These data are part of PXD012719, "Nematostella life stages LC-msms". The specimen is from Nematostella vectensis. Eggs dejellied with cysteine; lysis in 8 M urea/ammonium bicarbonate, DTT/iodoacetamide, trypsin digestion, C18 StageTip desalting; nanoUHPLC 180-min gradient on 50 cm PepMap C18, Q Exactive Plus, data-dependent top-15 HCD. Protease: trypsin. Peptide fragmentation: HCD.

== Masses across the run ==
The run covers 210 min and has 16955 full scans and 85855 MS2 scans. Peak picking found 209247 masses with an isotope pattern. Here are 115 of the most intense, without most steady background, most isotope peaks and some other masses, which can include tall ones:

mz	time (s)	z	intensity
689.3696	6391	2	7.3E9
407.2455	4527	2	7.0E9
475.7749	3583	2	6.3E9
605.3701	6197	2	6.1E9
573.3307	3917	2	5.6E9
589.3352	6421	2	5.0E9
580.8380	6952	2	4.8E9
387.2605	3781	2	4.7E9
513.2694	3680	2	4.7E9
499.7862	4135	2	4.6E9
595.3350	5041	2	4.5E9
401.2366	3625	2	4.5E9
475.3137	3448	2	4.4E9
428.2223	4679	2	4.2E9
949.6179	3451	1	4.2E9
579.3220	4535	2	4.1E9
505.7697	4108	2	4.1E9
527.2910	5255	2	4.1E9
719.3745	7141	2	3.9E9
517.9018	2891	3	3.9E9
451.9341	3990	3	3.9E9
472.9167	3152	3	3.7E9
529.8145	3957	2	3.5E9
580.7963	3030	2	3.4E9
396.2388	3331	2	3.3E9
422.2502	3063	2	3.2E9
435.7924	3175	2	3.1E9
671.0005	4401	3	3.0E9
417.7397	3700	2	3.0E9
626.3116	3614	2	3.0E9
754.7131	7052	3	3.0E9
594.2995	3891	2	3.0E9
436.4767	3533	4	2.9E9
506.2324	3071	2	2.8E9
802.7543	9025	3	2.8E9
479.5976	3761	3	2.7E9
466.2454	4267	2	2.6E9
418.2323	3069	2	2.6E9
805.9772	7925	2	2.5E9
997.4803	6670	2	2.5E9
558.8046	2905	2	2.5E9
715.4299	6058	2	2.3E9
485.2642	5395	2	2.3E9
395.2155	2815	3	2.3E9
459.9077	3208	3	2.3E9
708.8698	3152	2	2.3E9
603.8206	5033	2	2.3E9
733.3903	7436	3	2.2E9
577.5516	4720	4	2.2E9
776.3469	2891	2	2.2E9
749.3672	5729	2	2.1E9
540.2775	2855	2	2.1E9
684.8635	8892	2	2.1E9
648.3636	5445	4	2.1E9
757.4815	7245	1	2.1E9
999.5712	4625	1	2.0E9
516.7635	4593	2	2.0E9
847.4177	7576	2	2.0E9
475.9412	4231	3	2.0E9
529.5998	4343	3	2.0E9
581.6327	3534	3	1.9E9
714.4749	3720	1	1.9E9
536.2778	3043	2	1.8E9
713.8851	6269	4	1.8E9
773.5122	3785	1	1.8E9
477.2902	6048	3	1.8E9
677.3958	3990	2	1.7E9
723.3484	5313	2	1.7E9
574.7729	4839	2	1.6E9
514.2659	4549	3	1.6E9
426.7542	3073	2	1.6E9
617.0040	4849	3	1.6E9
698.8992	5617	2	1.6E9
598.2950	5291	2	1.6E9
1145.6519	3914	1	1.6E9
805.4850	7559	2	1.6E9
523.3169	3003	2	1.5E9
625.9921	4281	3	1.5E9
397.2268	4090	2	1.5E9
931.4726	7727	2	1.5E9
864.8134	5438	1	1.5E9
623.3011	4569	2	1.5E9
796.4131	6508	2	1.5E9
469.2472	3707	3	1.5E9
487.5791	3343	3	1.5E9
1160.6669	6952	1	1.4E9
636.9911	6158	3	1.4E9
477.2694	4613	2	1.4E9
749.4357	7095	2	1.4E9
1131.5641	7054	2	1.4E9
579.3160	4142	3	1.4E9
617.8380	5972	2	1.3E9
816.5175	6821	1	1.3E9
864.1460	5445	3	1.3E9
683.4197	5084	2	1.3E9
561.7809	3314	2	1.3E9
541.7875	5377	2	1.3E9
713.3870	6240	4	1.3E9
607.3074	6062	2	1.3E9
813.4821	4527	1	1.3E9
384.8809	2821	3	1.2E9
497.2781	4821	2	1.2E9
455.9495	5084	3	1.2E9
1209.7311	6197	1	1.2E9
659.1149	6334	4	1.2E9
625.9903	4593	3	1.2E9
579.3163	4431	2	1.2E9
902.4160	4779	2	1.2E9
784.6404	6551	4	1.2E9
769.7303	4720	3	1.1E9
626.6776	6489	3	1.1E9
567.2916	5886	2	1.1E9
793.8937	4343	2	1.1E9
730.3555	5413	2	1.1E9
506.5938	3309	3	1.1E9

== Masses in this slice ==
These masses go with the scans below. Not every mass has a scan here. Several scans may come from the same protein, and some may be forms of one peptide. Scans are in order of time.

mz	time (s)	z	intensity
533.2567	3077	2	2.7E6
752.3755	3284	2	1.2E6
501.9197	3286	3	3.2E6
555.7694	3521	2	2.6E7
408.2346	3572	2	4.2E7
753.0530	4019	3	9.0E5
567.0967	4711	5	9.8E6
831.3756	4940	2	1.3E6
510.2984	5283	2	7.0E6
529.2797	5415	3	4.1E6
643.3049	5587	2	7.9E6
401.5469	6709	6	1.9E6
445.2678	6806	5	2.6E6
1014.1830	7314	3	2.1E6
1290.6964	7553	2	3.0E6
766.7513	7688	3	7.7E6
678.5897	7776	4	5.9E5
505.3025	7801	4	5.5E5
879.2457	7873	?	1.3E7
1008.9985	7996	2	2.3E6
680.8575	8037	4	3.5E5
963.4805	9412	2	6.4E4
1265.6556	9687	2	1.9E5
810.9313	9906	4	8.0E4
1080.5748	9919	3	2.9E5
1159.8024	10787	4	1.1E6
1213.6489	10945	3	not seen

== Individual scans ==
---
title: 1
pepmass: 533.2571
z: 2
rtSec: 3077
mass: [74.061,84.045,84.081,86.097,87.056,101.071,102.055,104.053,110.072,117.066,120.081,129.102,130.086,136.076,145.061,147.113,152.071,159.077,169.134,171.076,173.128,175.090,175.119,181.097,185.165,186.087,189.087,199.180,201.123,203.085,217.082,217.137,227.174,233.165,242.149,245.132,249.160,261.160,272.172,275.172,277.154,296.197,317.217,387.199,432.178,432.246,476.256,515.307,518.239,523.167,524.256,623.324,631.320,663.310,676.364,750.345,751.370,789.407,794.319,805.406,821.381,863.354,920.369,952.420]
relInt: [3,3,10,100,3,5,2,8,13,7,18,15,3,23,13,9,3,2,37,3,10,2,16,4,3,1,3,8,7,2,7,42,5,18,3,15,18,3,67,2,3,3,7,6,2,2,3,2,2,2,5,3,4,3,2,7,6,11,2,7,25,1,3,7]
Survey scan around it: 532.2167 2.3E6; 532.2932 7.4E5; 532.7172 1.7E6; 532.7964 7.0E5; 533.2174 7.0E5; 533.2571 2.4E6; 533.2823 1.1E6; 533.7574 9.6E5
Candidates, best first:
1. IMASC(cam)ADGIK	99%
From: Aldehyde dehydrogenase domain-containing protein (NEMVEDRAFT_v1g192075, A7SPJ4)
Explained peaks: Imm-K-NH3 = 84.081, Imm-L/I = 86.097, Imm-M = 104.053, y1-H2O = 129.102, y1-NH3 = 130.086, y1 = 147.113, a2 = 217.137, b2 = 245.132, y3 = 317.217, y4 = 432.246, p-H2O^2 = 524.256, y6 = 663.310, y7 = 750.345, y8 = 821.381, y9 = 952.420

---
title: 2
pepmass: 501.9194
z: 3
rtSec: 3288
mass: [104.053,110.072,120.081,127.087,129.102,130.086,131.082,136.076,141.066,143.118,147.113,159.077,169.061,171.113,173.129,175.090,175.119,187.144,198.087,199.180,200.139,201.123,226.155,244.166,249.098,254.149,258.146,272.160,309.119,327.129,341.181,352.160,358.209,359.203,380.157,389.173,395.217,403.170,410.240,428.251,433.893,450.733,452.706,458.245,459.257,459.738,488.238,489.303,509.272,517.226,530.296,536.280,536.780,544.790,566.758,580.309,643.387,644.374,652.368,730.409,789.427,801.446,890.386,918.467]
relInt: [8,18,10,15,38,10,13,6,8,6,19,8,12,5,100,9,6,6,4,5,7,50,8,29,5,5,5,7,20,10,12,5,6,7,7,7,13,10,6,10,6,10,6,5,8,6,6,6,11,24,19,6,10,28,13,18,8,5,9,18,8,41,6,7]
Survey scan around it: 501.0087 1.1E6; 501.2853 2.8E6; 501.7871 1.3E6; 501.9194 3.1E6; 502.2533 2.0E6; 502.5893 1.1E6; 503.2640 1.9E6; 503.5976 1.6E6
Candidates, best first:
1. EGGTAAVEHYTQLK	99%
From: Aldehyde dehydrogenase domain-containing protein (NEMVEDRAFT_v1g192075, A7SPJ4)
Explained peaks: Imm-H = 110.072, y1-H2O = 129.102, y1-NH3 = 130.086, Imm-Y = 136.076, y1 = 147.113, a2 = 159.077, b2-H2O = 169.061, b4-H2O = 327.129, y6^2 = 395.217, y7-H2O^2 = 450.733, y7^2 = 459.738, y4 = 489.303, y8^2 = 509.272, y9-NH3^2 = 536.280, y9^2 = 544.790, y10^2 = 580.309, y5 = 652.368, y6 = 789.427, y7 = 918.467

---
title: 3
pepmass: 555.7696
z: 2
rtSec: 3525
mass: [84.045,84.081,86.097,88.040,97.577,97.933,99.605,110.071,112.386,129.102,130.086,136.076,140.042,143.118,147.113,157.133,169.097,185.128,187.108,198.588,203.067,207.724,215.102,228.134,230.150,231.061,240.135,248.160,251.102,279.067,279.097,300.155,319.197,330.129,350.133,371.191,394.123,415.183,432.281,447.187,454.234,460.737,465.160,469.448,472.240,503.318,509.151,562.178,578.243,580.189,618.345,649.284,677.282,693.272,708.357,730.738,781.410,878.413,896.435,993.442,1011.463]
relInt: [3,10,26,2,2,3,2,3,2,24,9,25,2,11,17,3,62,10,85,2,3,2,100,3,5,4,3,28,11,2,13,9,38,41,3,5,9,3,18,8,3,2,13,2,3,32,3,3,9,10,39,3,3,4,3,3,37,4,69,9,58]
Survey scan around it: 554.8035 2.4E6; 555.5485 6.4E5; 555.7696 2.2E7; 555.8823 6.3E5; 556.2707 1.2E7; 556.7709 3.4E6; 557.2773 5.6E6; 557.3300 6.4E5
Candidates, best first:
1. VDDYDALATK	75%
2. other	25%
Explained peaks: Imm-K-NH3 = 84.081, Imm-L/I = 86.097, Imm-D = 88.040, y1-H2O = 129.102, y1-NH3 = 130.086, Imm-Y = 136.076, y1 = 147.113, internal AL-CO = 157.133, internal AL = 185.128, a2 = 187.108, internal DD-CO = 203.067, b2 = 215.102, y2-H2O = 230.150, internal DD = 231.061, y2 = 248.160, internal DY-CO = 251.102, internal DY = 279.097, internal DAL = 300.155, y3 = 319.197, b3 = 330.129, internal YDA = 350.133, internal DALA = 371.191, internal DDY = 394.123, y4 = 432.281, internal DYDA = 465.160, y5 = 503.318, internal DDYD = 509.151, y6 = 618.345, y7 = 781.410, y8 = 896.435, y9-H2O = 993.442, y9 = 1011.463

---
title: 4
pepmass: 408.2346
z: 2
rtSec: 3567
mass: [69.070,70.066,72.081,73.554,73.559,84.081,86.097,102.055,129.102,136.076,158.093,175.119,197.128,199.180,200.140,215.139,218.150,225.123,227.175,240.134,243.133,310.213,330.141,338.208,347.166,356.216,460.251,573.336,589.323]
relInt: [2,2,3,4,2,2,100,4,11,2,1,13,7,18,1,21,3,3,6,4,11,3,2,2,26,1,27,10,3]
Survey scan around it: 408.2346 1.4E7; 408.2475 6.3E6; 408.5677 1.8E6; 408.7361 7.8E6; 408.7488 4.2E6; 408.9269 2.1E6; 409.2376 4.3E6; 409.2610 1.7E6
Candidates, best first: not identified

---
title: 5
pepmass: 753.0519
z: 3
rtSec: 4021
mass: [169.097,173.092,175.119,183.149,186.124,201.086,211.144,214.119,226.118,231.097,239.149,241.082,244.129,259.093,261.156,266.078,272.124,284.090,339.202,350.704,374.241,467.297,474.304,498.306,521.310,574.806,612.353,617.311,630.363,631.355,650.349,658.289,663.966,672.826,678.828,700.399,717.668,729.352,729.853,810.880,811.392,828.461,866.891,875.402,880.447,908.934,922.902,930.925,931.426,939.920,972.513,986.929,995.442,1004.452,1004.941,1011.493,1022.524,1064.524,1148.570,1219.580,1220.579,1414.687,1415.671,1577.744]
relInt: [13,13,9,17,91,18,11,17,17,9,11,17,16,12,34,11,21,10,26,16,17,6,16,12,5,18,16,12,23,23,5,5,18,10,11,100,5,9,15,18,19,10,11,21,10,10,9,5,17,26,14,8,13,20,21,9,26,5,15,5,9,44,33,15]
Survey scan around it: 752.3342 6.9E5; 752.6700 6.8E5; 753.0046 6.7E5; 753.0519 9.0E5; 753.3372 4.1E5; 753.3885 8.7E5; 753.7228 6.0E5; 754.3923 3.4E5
Candidates, best first:
1. NVPLQKYPSEEGSQPESVIR	90%
From: Uncharacterized protein (NEMVEDRAFT_v1g223033, A7T6J3)
Explained peaks: y1 = 175.119, a2 = 186.124, b2 = 214.119, internal PLQ = 339.202, y6^2 = 350.704, internal PLQK = 467.297, y4 = 474.304, internal PLQKY = 630.363, y6 = 700.399, y7 = 828.461, y16-NH3^2 = 908.934, y9 = 972.513, y18^2 = 1022.524, y13 = 1414.687, y14 = 1577.744

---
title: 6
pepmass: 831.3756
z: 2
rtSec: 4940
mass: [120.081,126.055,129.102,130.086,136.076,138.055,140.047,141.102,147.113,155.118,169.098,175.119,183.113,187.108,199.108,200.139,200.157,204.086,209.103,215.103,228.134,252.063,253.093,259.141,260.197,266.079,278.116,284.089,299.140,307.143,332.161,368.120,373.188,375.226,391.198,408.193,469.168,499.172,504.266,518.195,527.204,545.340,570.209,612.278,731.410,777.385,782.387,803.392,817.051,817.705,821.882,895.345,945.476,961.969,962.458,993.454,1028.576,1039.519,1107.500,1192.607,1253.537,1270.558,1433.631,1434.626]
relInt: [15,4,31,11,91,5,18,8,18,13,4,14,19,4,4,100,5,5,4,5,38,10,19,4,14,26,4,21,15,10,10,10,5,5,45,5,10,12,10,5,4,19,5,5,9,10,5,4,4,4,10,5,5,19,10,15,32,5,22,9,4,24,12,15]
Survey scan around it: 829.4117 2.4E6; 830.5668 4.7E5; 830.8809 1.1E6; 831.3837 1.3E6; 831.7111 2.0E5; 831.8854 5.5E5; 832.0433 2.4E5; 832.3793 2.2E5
Candidates, best first:
1. NLYYNSEC(cam)IEDIK at M+1	90%
From: Glycine N-methyltransferase (NEMVEDRAFT_v1g173936, A7SSQ7)
Explained peaks: y1-H2O = 129.102, y1-NH3 = 130.086, Imm-Y = 136.076, y1 = 147.113, a2 = 200.139, b2 = 228.134, y2 = 260.197, internal YN = 278.116, b3-H2O = 373.188, y3 = 375.226, b3 = 391.198, y4 = 504.266, internal C(cam)IED = 518.195, y6 = 777.385, p-H2O^2 = 821.882, y8 = 993.454, y9 = 1107.500, y10-NH3 = 1253.537, y10 = 1270.558, y11 = 1433.631, y11 13C = 1434.626

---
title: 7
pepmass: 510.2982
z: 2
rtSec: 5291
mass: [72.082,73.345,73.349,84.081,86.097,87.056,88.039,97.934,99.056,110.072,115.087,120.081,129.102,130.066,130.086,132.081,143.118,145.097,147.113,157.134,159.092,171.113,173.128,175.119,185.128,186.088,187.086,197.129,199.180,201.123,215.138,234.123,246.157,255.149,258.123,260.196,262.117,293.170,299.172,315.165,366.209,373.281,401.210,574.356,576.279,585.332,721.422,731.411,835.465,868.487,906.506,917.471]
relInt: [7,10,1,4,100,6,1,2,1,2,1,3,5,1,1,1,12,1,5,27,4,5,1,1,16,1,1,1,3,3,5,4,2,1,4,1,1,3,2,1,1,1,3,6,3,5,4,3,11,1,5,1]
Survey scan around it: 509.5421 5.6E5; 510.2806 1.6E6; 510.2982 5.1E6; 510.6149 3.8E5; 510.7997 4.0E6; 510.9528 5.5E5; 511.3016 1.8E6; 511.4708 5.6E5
Candidates, best first:
1. LANFSNLLK	99%
From: Glycine N-methyltransferase (NEMVEDRAFT_v1g173936, A7SSQ7)
Explained peaks: Imm-K-NH3 = 84.081, Imm-L/I = 86.097, Imm-N = 87.056, Imm-F = 120.081, y1-H2O = 129.102, y1-NH3 = 130.086, y1 = 147.113, a2 = 157.134, b2 = 185.128, internal AN = 186.088, internal NF-CO = 234.123, y2 = 260.196, internal NF = 262.117, b3 = 299.172, internal SNL = 315.165, y3 = 373.281, y5 = 574.356, y6 = 721.422, y7 = 835.465, y8 = 906.506

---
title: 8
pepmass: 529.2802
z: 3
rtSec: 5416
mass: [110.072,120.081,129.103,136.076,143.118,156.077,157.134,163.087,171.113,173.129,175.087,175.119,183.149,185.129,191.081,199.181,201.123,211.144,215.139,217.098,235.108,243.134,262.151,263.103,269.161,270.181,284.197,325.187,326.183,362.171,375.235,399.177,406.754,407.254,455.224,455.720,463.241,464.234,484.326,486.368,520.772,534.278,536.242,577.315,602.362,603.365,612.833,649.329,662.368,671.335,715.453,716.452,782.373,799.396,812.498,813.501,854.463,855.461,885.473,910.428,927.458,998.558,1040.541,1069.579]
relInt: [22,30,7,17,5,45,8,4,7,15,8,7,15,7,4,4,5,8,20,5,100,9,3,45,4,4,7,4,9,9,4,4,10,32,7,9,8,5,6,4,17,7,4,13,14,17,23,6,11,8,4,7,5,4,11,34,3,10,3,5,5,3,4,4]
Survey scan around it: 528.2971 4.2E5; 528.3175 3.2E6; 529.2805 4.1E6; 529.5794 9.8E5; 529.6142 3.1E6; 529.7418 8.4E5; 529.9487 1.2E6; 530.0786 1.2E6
Candidates, best first:
1. DFVALLQQHAHGLH	99%
From: Uncharacterized protein (NEMVEDRAFT_v1g241481, A7RY46)
Explained peaks: Imm-H = 110.072, Imm-F = 120.081, internal VA-CO = 143.118, y1 = 156.077, internal AL-CO = 157.134, internal VA = 171.113, internal AL = 185.129, a2 = 235.108, b2 = 263.103, y2 = 269.161, internal VAL = 284.197, y3 = 326.183, b3 = 362.171, y8-NH3^2 = 455.720, y4 = 463.241, y8^2 = 464.234, y9^2 = 520.772, y5 = 534.278, y10^2 = 577.315, y11^2 = 612.833, y12^2 = 662.368, y6 = 671.335, y7-NH3 = 782.373, y7 = 799.396, y8-NH3 = 910.428, y8 = 927.458, y9 = 1040.541

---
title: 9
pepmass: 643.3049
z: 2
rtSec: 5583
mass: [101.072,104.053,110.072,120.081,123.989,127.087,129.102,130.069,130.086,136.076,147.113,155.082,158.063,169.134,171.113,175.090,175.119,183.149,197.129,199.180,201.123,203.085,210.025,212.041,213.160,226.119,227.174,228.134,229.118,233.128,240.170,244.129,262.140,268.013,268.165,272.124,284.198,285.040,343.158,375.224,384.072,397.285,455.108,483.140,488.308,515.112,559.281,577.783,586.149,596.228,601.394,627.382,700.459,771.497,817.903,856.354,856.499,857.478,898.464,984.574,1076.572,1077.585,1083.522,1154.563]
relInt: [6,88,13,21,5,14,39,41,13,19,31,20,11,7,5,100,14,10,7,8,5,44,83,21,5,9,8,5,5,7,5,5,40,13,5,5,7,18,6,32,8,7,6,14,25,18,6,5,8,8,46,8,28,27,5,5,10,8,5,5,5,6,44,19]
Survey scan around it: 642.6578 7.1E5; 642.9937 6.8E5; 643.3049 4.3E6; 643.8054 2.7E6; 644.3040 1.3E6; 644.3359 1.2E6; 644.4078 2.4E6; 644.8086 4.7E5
Candidates, best first: no reliable match

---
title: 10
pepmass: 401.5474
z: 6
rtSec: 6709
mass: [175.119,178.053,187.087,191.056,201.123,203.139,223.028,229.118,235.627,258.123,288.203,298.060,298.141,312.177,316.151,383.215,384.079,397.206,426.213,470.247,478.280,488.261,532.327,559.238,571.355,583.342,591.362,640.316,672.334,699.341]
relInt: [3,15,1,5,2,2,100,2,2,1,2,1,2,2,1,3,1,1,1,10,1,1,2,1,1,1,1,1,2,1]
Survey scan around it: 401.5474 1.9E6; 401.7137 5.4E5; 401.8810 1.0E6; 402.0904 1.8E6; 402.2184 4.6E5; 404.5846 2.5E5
Candidates, best first: unassigned

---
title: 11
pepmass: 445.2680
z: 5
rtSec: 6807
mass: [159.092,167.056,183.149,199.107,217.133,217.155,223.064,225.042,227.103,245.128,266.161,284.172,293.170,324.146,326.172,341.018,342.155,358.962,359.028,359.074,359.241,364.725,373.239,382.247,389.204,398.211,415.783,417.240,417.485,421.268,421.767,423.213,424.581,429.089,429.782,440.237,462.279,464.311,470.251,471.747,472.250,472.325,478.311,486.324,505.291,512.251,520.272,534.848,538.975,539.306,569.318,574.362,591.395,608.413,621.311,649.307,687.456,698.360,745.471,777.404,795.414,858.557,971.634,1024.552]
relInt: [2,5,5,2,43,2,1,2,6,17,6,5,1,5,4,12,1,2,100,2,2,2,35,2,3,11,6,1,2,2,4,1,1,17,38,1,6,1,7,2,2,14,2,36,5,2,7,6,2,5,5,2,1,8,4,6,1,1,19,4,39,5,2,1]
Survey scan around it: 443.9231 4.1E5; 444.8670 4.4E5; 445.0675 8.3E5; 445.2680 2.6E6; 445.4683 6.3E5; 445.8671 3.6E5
Candidates, best first:
1. KGVPILHIIPIPFPEVWHK at M+2	99%
From: Glutaminyl-peptide cyclotransferase (NEMVEDRAFT_v1g12286, A7SRT3)
Explained peaks: Imm-W = 159.092, internal PE-CO = 199.107, internal PF-CO = 217.133, internal PE = 227.103, internal PF = 245.128, y2-H2O = 266.161, y2 = 284.172, internal WH = 324.146, internal PEV = 326.172, b7-NH3^2 = 364.725, b7^2 = 373.239, b4 = 382.247, y6-H2O^2 = 389.204, y6^2 = 398.211, b8-NH3^2 = 421.268, b8-NH3^2 13C = 421.767, internal VWH = 423.213, b8^2 = 429.782, y3 = 470.251, y7^2 = 471.747, y7^2 13C = 472.250, b9^2 = 486.324, internal PEVW = 512.251, y8^2 = 520.272, b10^2 = 534.848, y4 = 569.318, b11^2 = 591.395, b6 = 608.413, internal PEVWH = 649.307, internal PILHII = 687.456, y5 = 698.360, b7 = 745.471, y6-H2O = 777.404, y6 = 795.414, b8 = 858.557, b9 = 971.634

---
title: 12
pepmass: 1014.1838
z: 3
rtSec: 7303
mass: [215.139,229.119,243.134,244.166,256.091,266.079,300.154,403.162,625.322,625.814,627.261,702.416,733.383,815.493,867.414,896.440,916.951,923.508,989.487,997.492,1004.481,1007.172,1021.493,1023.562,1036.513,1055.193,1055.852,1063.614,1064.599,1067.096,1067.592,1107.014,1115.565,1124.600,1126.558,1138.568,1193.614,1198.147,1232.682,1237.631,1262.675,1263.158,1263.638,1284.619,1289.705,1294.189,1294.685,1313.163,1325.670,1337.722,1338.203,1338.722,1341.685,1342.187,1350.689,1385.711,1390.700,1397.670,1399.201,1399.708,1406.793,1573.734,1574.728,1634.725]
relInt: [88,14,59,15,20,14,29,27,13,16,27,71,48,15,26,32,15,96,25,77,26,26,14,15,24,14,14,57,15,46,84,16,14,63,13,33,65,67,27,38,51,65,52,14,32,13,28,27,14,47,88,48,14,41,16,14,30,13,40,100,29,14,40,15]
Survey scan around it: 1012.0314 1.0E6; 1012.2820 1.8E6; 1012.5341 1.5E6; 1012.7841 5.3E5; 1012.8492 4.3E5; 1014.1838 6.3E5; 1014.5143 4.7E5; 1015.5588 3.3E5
Candidates, best first: not identified

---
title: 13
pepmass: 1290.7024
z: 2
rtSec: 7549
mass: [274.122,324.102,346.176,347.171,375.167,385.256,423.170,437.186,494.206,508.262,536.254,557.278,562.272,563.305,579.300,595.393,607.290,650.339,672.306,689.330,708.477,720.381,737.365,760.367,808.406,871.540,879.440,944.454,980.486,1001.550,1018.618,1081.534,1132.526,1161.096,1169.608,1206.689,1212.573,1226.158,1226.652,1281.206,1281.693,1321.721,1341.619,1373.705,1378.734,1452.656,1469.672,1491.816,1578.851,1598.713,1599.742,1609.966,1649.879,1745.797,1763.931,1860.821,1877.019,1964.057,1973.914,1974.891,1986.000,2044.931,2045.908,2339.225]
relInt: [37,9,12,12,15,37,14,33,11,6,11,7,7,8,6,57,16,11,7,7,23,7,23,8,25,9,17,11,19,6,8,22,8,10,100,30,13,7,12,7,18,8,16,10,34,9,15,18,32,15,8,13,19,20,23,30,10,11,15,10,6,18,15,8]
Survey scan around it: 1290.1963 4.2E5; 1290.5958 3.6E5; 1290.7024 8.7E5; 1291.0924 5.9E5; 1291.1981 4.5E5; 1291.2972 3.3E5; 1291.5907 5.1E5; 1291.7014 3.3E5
Candidates, best first:
1. KLPGGYSLNASLGDSTFYLPIPLR at M+1	99%
From: Uncharacterized protein (NEMVEDRAFT_v1g241481, A7RY46)
Explained peaks: internal PGGY = 375.167, y3 = 385.256, y5 = 595.393, y6 = 708.477, y7 = 871.540, b10 = 1001.550, y8 = 1018.618, y22-NH3^2 = 1161.096, y22^2 = 1169.608, y10 = 1206.689, y23^2 = 1226.158, y23^2 13C = 1226.652, p-NH3^2 = 1281.693, y11 = 1321.721, b14 = 1373.705, y12 = 1378.734, y13 = 1491.816, y14 = 1578.851, y15 = 1649.879, y16 = 1763.931, y17 = 1877.019, y18 = 1964.057

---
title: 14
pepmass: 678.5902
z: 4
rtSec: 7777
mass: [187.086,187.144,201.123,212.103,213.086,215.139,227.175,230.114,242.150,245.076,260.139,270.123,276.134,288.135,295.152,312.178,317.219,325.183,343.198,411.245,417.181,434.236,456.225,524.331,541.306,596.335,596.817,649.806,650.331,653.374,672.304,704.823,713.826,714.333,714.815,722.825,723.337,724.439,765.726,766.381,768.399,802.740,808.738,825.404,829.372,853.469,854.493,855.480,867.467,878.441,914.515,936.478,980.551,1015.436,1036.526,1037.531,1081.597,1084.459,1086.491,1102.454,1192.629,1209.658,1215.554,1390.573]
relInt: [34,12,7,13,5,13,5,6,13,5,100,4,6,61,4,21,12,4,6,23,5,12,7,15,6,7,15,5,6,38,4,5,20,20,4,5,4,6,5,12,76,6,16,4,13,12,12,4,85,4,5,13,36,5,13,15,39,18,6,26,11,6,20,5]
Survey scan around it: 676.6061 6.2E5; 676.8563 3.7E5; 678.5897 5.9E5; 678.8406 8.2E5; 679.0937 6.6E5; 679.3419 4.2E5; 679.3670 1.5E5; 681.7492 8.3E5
Candidates, best first:
1. TWEAIREDDEGSLQTLVDELVHR	99%
From: General transcription factor IIH subunit (NEMVEDRAFT_v1g101079, A7S1M7)
Explained peaks: internal TL-CO = 187.144, internal SL = 201.123, internal QT-H2O = 212.103, internal TL = 215.139, internal QT = 230.114, internal LQ = 242.150, internal ED = 245.076, a2 = 260.139, b2-H2O = 270.123, b2 = 288.135, y2-NH3 = 295.152, y2 = 312.178, internal LQT = 343.198, y3 = 411.245, b3 = 417.181, y7^2 = 434.236, y4 = 524.331, y9^2 = 541.306, y10-NH3^2 = 596.817, y5 = 653.374, y20^3 = 765.726, y6 = 768.399, y21^3 = 808.738, y7 = 867.467, y8 = 980.551, y9 = 1081.597, y10-NH3 = 1192.629, y10 = 1209.658

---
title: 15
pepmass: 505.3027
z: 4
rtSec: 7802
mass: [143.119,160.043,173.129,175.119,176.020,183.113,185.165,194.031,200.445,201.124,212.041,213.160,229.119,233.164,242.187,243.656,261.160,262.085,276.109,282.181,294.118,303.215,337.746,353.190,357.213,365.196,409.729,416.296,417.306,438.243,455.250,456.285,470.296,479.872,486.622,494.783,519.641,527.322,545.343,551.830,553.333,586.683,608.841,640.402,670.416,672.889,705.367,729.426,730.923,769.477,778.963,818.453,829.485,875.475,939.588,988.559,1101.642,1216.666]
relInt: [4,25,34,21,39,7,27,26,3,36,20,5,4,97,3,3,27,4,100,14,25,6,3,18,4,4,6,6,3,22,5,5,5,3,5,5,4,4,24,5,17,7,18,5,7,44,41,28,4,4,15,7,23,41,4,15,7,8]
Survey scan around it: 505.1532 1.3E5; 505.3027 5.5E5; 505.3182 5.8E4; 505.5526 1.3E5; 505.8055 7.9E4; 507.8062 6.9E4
Candidates, best first:
1. FLVTVIKDLLGLC(cam)EIKR at M+1	99%
From: Exportin-1 (NEMVEDRAFT_v1g182854, A7RWU3)
Explained peaks: internal VT-CO = 173.129, y1 = 175.119, internal VT-H2O = 183.113, internal LV-CO = 185.165, internal VT = 201.124, internal LV = 213.160, internal DL = 229.119, a2 = 233.164, internal IK = 242.187, b2 = 261.160, y2 = 303.215, y5^2 = 353.190, internal IKD = 357.213, y6^2 = 409.729, y3 = 416.296, y7^2 = 438.243, internal IKDL = 470.296, y12^3 = 486.622, y8^2 = 494.783, y13^3 = 519.641, y4-H2O = 527.322, y4 = 545.343, y14^3 = 553.333, y10^2 = 608.841, y11^2 = 672.889, y5 = 705.367, y12^2 = 729.426, y13^2 = 778.963, y6 = 818.453, y14^2 = 829.485, y7 = 875.475, y8 = 988.559, y9 = 1101.642, y10 = 1216.666

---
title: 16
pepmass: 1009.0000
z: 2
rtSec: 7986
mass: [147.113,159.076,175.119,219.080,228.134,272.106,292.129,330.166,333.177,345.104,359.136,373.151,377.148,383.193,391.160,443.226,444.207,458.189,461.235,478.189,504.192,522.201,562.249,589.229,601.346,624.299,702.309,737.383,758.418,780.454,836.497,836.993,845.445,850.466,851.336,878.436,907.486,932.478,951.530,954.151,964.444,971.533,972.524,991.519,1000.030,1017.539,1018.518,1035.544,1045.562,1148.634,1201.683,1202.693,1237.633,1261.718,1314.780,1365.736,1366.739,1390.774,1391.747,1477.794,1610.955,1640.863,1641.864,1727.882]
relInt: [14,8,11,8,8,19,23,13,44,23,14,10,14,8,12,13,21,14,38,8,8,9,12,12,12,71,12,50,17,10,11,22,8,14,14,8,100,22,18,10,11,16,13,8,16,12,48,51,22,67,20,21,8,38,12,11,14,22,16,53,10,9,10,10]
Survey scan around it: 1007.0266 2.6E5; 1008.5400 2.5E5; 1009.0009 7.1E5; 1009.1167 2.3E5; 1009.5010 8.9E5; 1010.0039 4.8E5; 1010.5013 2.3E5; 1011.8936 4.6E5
Candidates, best first:
1. GTMSYSELLQGLLYQGEK	99%
From: Uncharacterized protein (NEMVEDRAFT_v1g241481, A7RY46)
Explained peaks: y1 = 147.113, b2 = 159.076, internal MS = 219.080, b3-H2O = 272.106, internal YQ = 292.129, internal SEL = 330.166, y3 = 333.177, b4-H2O = 359.136, b4 = 377.148, y4-H2O = 443.226, y4-NH3 = 444.207, y4 = 461.235, b5-H2O = 522.201, y5 = 624.299, y6 = 737.383, y7 = 850.466, y8 = 907.486, b9-H2O = 964.444, y9-H2O = 1017.539, y9-NH3 = 1018.518, y9 = 1035.544, y10 = 1148.634, y11 = 1261.718, y13 = 1477.794, y14 = 1640.863, y14 13C = 1641.864, y15 = 1727.882

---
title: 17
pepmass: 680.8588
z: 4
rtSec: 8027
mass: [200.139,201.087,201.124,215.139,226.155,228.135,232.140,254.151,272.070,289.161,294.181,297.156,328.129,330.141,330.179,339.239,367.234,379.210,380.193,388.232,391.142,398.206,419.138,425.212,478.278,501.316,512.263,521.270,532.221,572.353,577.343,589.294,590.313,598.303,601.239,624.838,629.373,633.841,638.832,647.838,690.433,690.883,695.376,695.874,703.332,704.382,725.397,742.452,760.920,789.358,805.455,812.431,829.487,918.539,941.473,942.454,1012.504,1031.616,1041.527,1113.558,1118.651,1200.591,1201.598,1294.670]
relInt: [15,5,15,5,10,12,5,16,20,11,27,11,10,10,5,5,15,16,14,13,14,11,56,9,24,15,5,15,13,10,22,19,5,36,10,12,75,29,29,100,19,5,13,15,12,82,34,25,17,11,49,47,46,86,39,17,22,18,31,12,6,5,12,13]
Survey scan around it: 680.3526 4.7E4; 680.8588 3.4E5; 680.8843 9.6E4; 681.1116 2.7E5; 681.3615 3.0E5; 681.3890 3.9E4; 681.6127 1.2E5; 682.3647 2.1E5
Candidates, best first:
1. ELHWHPQLPGVLISTAESGFNIFK	99%
From: Glutamate-rich WD repeat-containing protein 1 (NEMVEDRAFT_v1g124120, A7SMS9)
Explained peaks: internal NI-CO = 200.139, internal AE = 201.087, internal IS = 201.124, a2 = 215.139, internal NI = 228.135, internal PGV = 254.151, y2 = 294.181, internal LPGV = 367.234, b3 = 380.193, y7-NH3^2 = 398.206, b8-H2O^2 = 512.263, b8^2 = 521.270, b10-H2O^2 = 589.294, b10^2 = 598.303, b11-H2O^2 = 638.832, b11^2 = 647.838, b12-H2O^2 = 695.376, b12-NH3^2 = 695.874, b5 = 703.332, b12^2 = 704.382, y6 = 725.397, b13^2 = 760.920, y7 = 812.431, y8 = 941.473, y9 = 1012.504, b8 = 1041.527, y10 = 1113.558, y11 = 1200.591, b11 = 1294.670

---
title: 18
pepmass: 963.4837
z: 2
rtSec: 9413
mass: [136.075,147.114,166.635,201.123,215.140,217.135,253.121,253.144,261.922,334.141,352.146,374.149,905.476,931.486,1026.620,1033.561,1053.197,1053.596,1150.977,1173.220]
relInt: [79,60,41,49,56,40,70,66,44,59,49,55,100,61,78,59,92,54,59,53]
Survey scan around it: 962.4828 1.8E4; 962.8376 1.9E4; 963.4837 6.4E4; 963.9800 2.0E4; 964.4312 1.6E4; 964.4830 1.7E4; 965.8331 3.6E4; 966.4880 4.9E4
Candidates, best first: no peptide assigned

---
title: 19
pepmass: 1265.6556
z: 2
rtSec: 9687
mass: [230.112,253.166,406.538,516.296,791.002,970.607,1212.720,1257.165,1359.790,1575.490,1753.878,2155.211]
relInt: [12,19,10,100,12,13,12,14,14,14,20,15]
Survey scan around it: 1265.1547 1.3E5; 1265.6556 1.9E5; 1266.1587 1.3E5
Candidates, best first:
1. FLSSLTQYDDFLENVLKPLMR at M+1	60%
2. other	40%
From: Glutaminyl-peptide cyclotransferase (NEMVEDRAFT_v1g12286, A7SRT3), if the peptide is right
Explained peaks: internal TQ = 230.112, y4 = 516.296, y10 = 1212.720, y11 = 1359.790

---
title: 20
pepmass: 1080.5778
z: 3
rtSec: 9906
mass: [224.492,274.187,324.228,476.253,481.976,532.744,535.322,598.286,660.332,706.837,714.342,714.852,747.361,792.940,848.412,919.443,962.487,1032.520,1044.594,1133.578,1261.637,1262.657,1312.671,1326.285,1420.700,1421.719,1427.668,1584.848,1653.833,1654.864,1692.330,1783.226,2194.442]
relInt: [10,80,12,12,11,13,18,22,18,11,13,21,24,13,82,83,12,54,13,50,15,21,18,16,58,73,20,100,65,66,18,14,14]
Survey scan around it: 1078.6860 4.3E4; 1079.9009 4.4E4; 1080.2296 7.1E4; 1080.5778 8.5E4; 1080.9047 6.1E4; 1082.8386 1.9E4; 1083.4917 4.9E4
Candidates, best first:
1. KWEGNPADTTLVDLLPLLQTIATSGVDDVR at M+2	90%
From: Mitochondrial import inner membrane translocase subunit TIM50 (NEMVEDRAFT_v1g122269, A7SL29)
Explained peaks: y2 = 274.187, internal LLP = 324.228, b11-H2O^2 = 598.286, y6 = 660.332, b13^2 = 714.342, y7 = 747.361, y15^2 = 792.940, y8 = 848.412, y9 = 919.443, y10 = 1032.520, y11 = 1133.578, y12 = 1261.637, b12 = 1312.671, b13 = 1427.668, y15 = 1584.848, b15 = 1653.833

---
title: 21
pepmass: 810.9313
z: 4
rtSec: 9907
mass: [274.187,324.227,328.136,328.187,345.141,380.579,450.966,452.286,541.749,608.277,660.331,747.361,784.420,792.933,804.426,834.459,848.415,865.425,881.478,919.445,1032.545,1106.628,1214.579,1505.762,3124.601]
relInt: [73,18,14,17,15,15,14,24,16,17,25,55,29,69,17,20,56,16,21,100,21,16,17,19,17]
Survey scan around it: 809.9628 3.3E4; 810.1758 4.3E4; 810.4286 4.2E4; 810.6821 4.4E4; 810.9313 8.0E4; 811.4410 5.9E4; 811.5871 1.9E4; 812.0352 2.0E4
Candidates, best first:
1. KWEGNPADTTLVDLLPLLQTIATSGVDDVR at M+3	35%
2. KWEGN(deam)PADTTLVDLLPLLQTIATSGVDDVR at M+2	25%
3. other	40%
The extra dalton could be deamidation or an isotope peak.
From: Mitochondrial import inner membrane translocase subunit TIM50 (NEMVEDRAFT_v1g122269, A7SL29), if the peptide is right
Explained peaks (best match): y2 = 274.187, internal LLP = 324.227, internal LVD = 328.187, internal PLLQ = 452.286, b10-H2O^2 = 541.749, y6 = 660.331, y7 = 747.361, y15-NH3^2 = 784.420, y15^2 = 792.933, y8 = 848.415, y9 = 919.445, y10 = 1032.545

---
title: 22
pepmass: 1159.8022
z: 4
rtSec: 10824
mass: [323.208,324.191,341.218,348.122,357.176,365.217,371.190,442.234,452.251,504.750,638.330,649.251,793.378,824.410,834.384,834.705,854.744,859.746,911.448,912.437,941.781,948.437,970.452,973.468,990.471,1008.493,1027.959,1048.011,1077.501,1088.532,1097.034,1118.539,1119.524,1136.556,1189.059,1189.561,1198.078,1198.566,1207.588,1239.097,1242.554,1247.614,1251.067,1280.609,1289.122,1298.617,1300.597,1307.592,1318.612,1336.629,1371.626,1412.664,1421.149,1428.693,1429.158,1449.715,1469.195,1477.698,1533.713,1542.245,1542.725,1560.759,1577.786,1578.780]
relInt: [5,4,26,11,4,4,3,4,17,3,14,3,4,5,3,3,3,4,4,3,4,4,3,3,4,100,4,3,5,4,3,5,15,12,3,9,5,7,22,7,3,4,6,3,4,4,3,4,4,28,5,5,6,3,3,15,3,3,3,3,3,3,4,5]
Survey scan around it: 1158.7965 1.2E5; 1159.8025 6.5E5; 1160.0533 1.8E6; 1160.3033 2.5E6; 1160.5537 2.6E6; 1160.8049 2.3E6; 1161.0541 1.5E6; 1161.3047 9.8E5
Candidates, best first: not identified

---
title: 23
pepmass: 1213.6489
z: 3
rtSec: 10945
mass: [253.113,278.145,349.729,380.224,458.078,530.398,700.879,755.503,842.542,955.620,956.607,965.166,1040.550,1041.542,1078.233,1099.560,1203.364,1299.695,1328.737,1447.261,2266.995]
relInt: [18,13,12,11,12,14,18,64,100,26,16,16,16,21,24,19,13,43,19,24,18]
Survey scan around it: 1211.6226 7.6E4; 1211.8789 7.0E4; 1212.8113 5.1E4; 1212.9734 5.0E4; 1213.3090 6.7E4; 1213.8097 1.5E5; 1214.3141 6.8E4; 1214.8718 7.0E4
Candidates, best first:
1. RGYLHIFVTPDTPNSVVRDFVALLQQHAHGLH at M+1	55%
2. other	45%
From: Uncharacterized protein (NEMVEDRAFT_v1g241481, A7RY46), if the peptide is right
Explained peaks: b12^2 = 700.879, y9 = 1040.550, b11 = 1299.695

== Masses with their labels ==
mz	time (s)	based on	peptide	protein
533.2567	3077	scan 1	IMASC(cam)ADGIK	Aldehyde dehydrogenase domain-containing protein (A7SPJ4)
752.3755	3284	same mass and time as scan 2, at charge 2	EGGTAAVEHYTQLK	Aldehyde dehydrogenase domain-containing protein (A7SPJ4)
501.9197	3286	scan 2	EGGTAAVEHYTQLK	Aldehyde dehydrogenase domain-containing protein (A7SPJ4)
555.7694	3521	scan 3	VDDYDALATK (uncertain)	-
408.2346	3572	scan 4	no label	-
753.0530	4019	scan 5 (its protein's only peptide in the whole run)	NVPLQKYPSEEGSQPESVIR	Uncharacterized protein (A7T6J3) (rests on one peptide)
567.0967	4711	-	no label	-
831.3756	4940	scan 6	NLYYNSEC(cam)IEDIK at M+1	Glycine N-methyltransferase (A7SSQ7)
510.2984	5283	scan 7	LANFSNLLK	Glycine N-methyltransferase (A7SSQ7)
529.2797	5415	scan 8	DFVALLQQHAHGLH	Uncharacterized protein (A7RY46)
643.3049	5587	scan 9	no label	-
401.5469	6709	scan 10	no label	-
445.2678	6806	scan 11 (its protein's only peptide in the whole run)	KGVPILHIIPIPFPEVWHK at M+2	Glutaminyl-peptide cyclotransferase (A7SRT3) (rests on one peptide)
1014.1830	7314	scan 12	no label	-
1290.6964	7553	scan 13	KLPGGYSLNASLGDSTFYLPIPLR at M+1	Uncharacterized protein (A7RY46)
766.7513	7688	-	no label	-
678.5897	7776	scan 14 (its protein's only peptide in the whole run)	TWEAIREDDEGSLQTLVDELVHR	General transcription factor IIH subunit (A7S1M7) (rests on one peptide)
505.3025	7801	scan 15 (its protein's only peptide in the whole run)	FLVTVIKDLLGLC(cam)EIKR at M+1	Exportin-1 (A7RWU3) (rests on one peptide)
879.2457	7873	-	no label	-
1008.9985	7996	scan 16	GTMSYSELLQGLLYQGEK	Uncharacterized protein (A7RY46)
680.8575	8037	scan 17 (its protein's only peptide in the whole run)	ELHWHPQLPGVLISTAESGFNIFK	Glutamate-rich WD repeat-containing protein 1 (A7SMS9) (rests on one peptide)
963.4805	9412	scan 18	no label	-
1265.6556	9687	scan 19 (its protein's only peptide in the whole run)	FLSSLTQYDDFLENVLKPLMR at M+1 (uncertain)	Glutaminyl-peptide cyclotransferase (A7SRT3), if the peptide is right (rests on one peptide)
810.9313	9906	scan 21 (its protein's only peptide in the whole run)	KWEGNPADTTLVDLLPLLQTIATSGVDDVR at M+3 (only a guess)	Mitochondrial import inner membrane translocase subunit TIM50 (A7SL29), if the peptide is right (rests on one peptide)
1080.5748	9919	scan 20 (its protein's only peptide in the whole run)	KWEGNPADTTLVDLLPLLQTIATSGVDDVR at M+2	Mitochondrial import inner membrane translocase subunit TIM50 (A7SL29) (rests on one peptide)
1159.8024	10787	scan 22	no label	-
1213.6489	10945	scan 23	RGYLHIFVTPDTPNSVVRDFVALLQQHAHGLH at M+1 (uncertain)	Uncharacterized protein (A7RY46), if the peptide is right

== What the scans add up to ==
- Scans 1 and 2: 2 peptides of Aldehyde dehydrogenase domain-containing protein (NEMVEDRAFT_v1g192075, A7SPJ4). These scans cover residues 212-221 and 439-452 of its 465 residues.
- Scans 6 and 7: 2 peptides of Glycine N-methyltransferase (NEMVEDRAFT_v1g173936, A7SSQ7). These scans cover residues 192-204 and 248-256 of its 301 residues.
- Scans 8, 13 and 16: 3 peptides of Uncharacterized protein (NEMVEDRAFT_v1g241481, A7RY46). These scans cover residues 75-92, 153-176 and 260-273 of its 273 residues. Scan 23 may belong here too.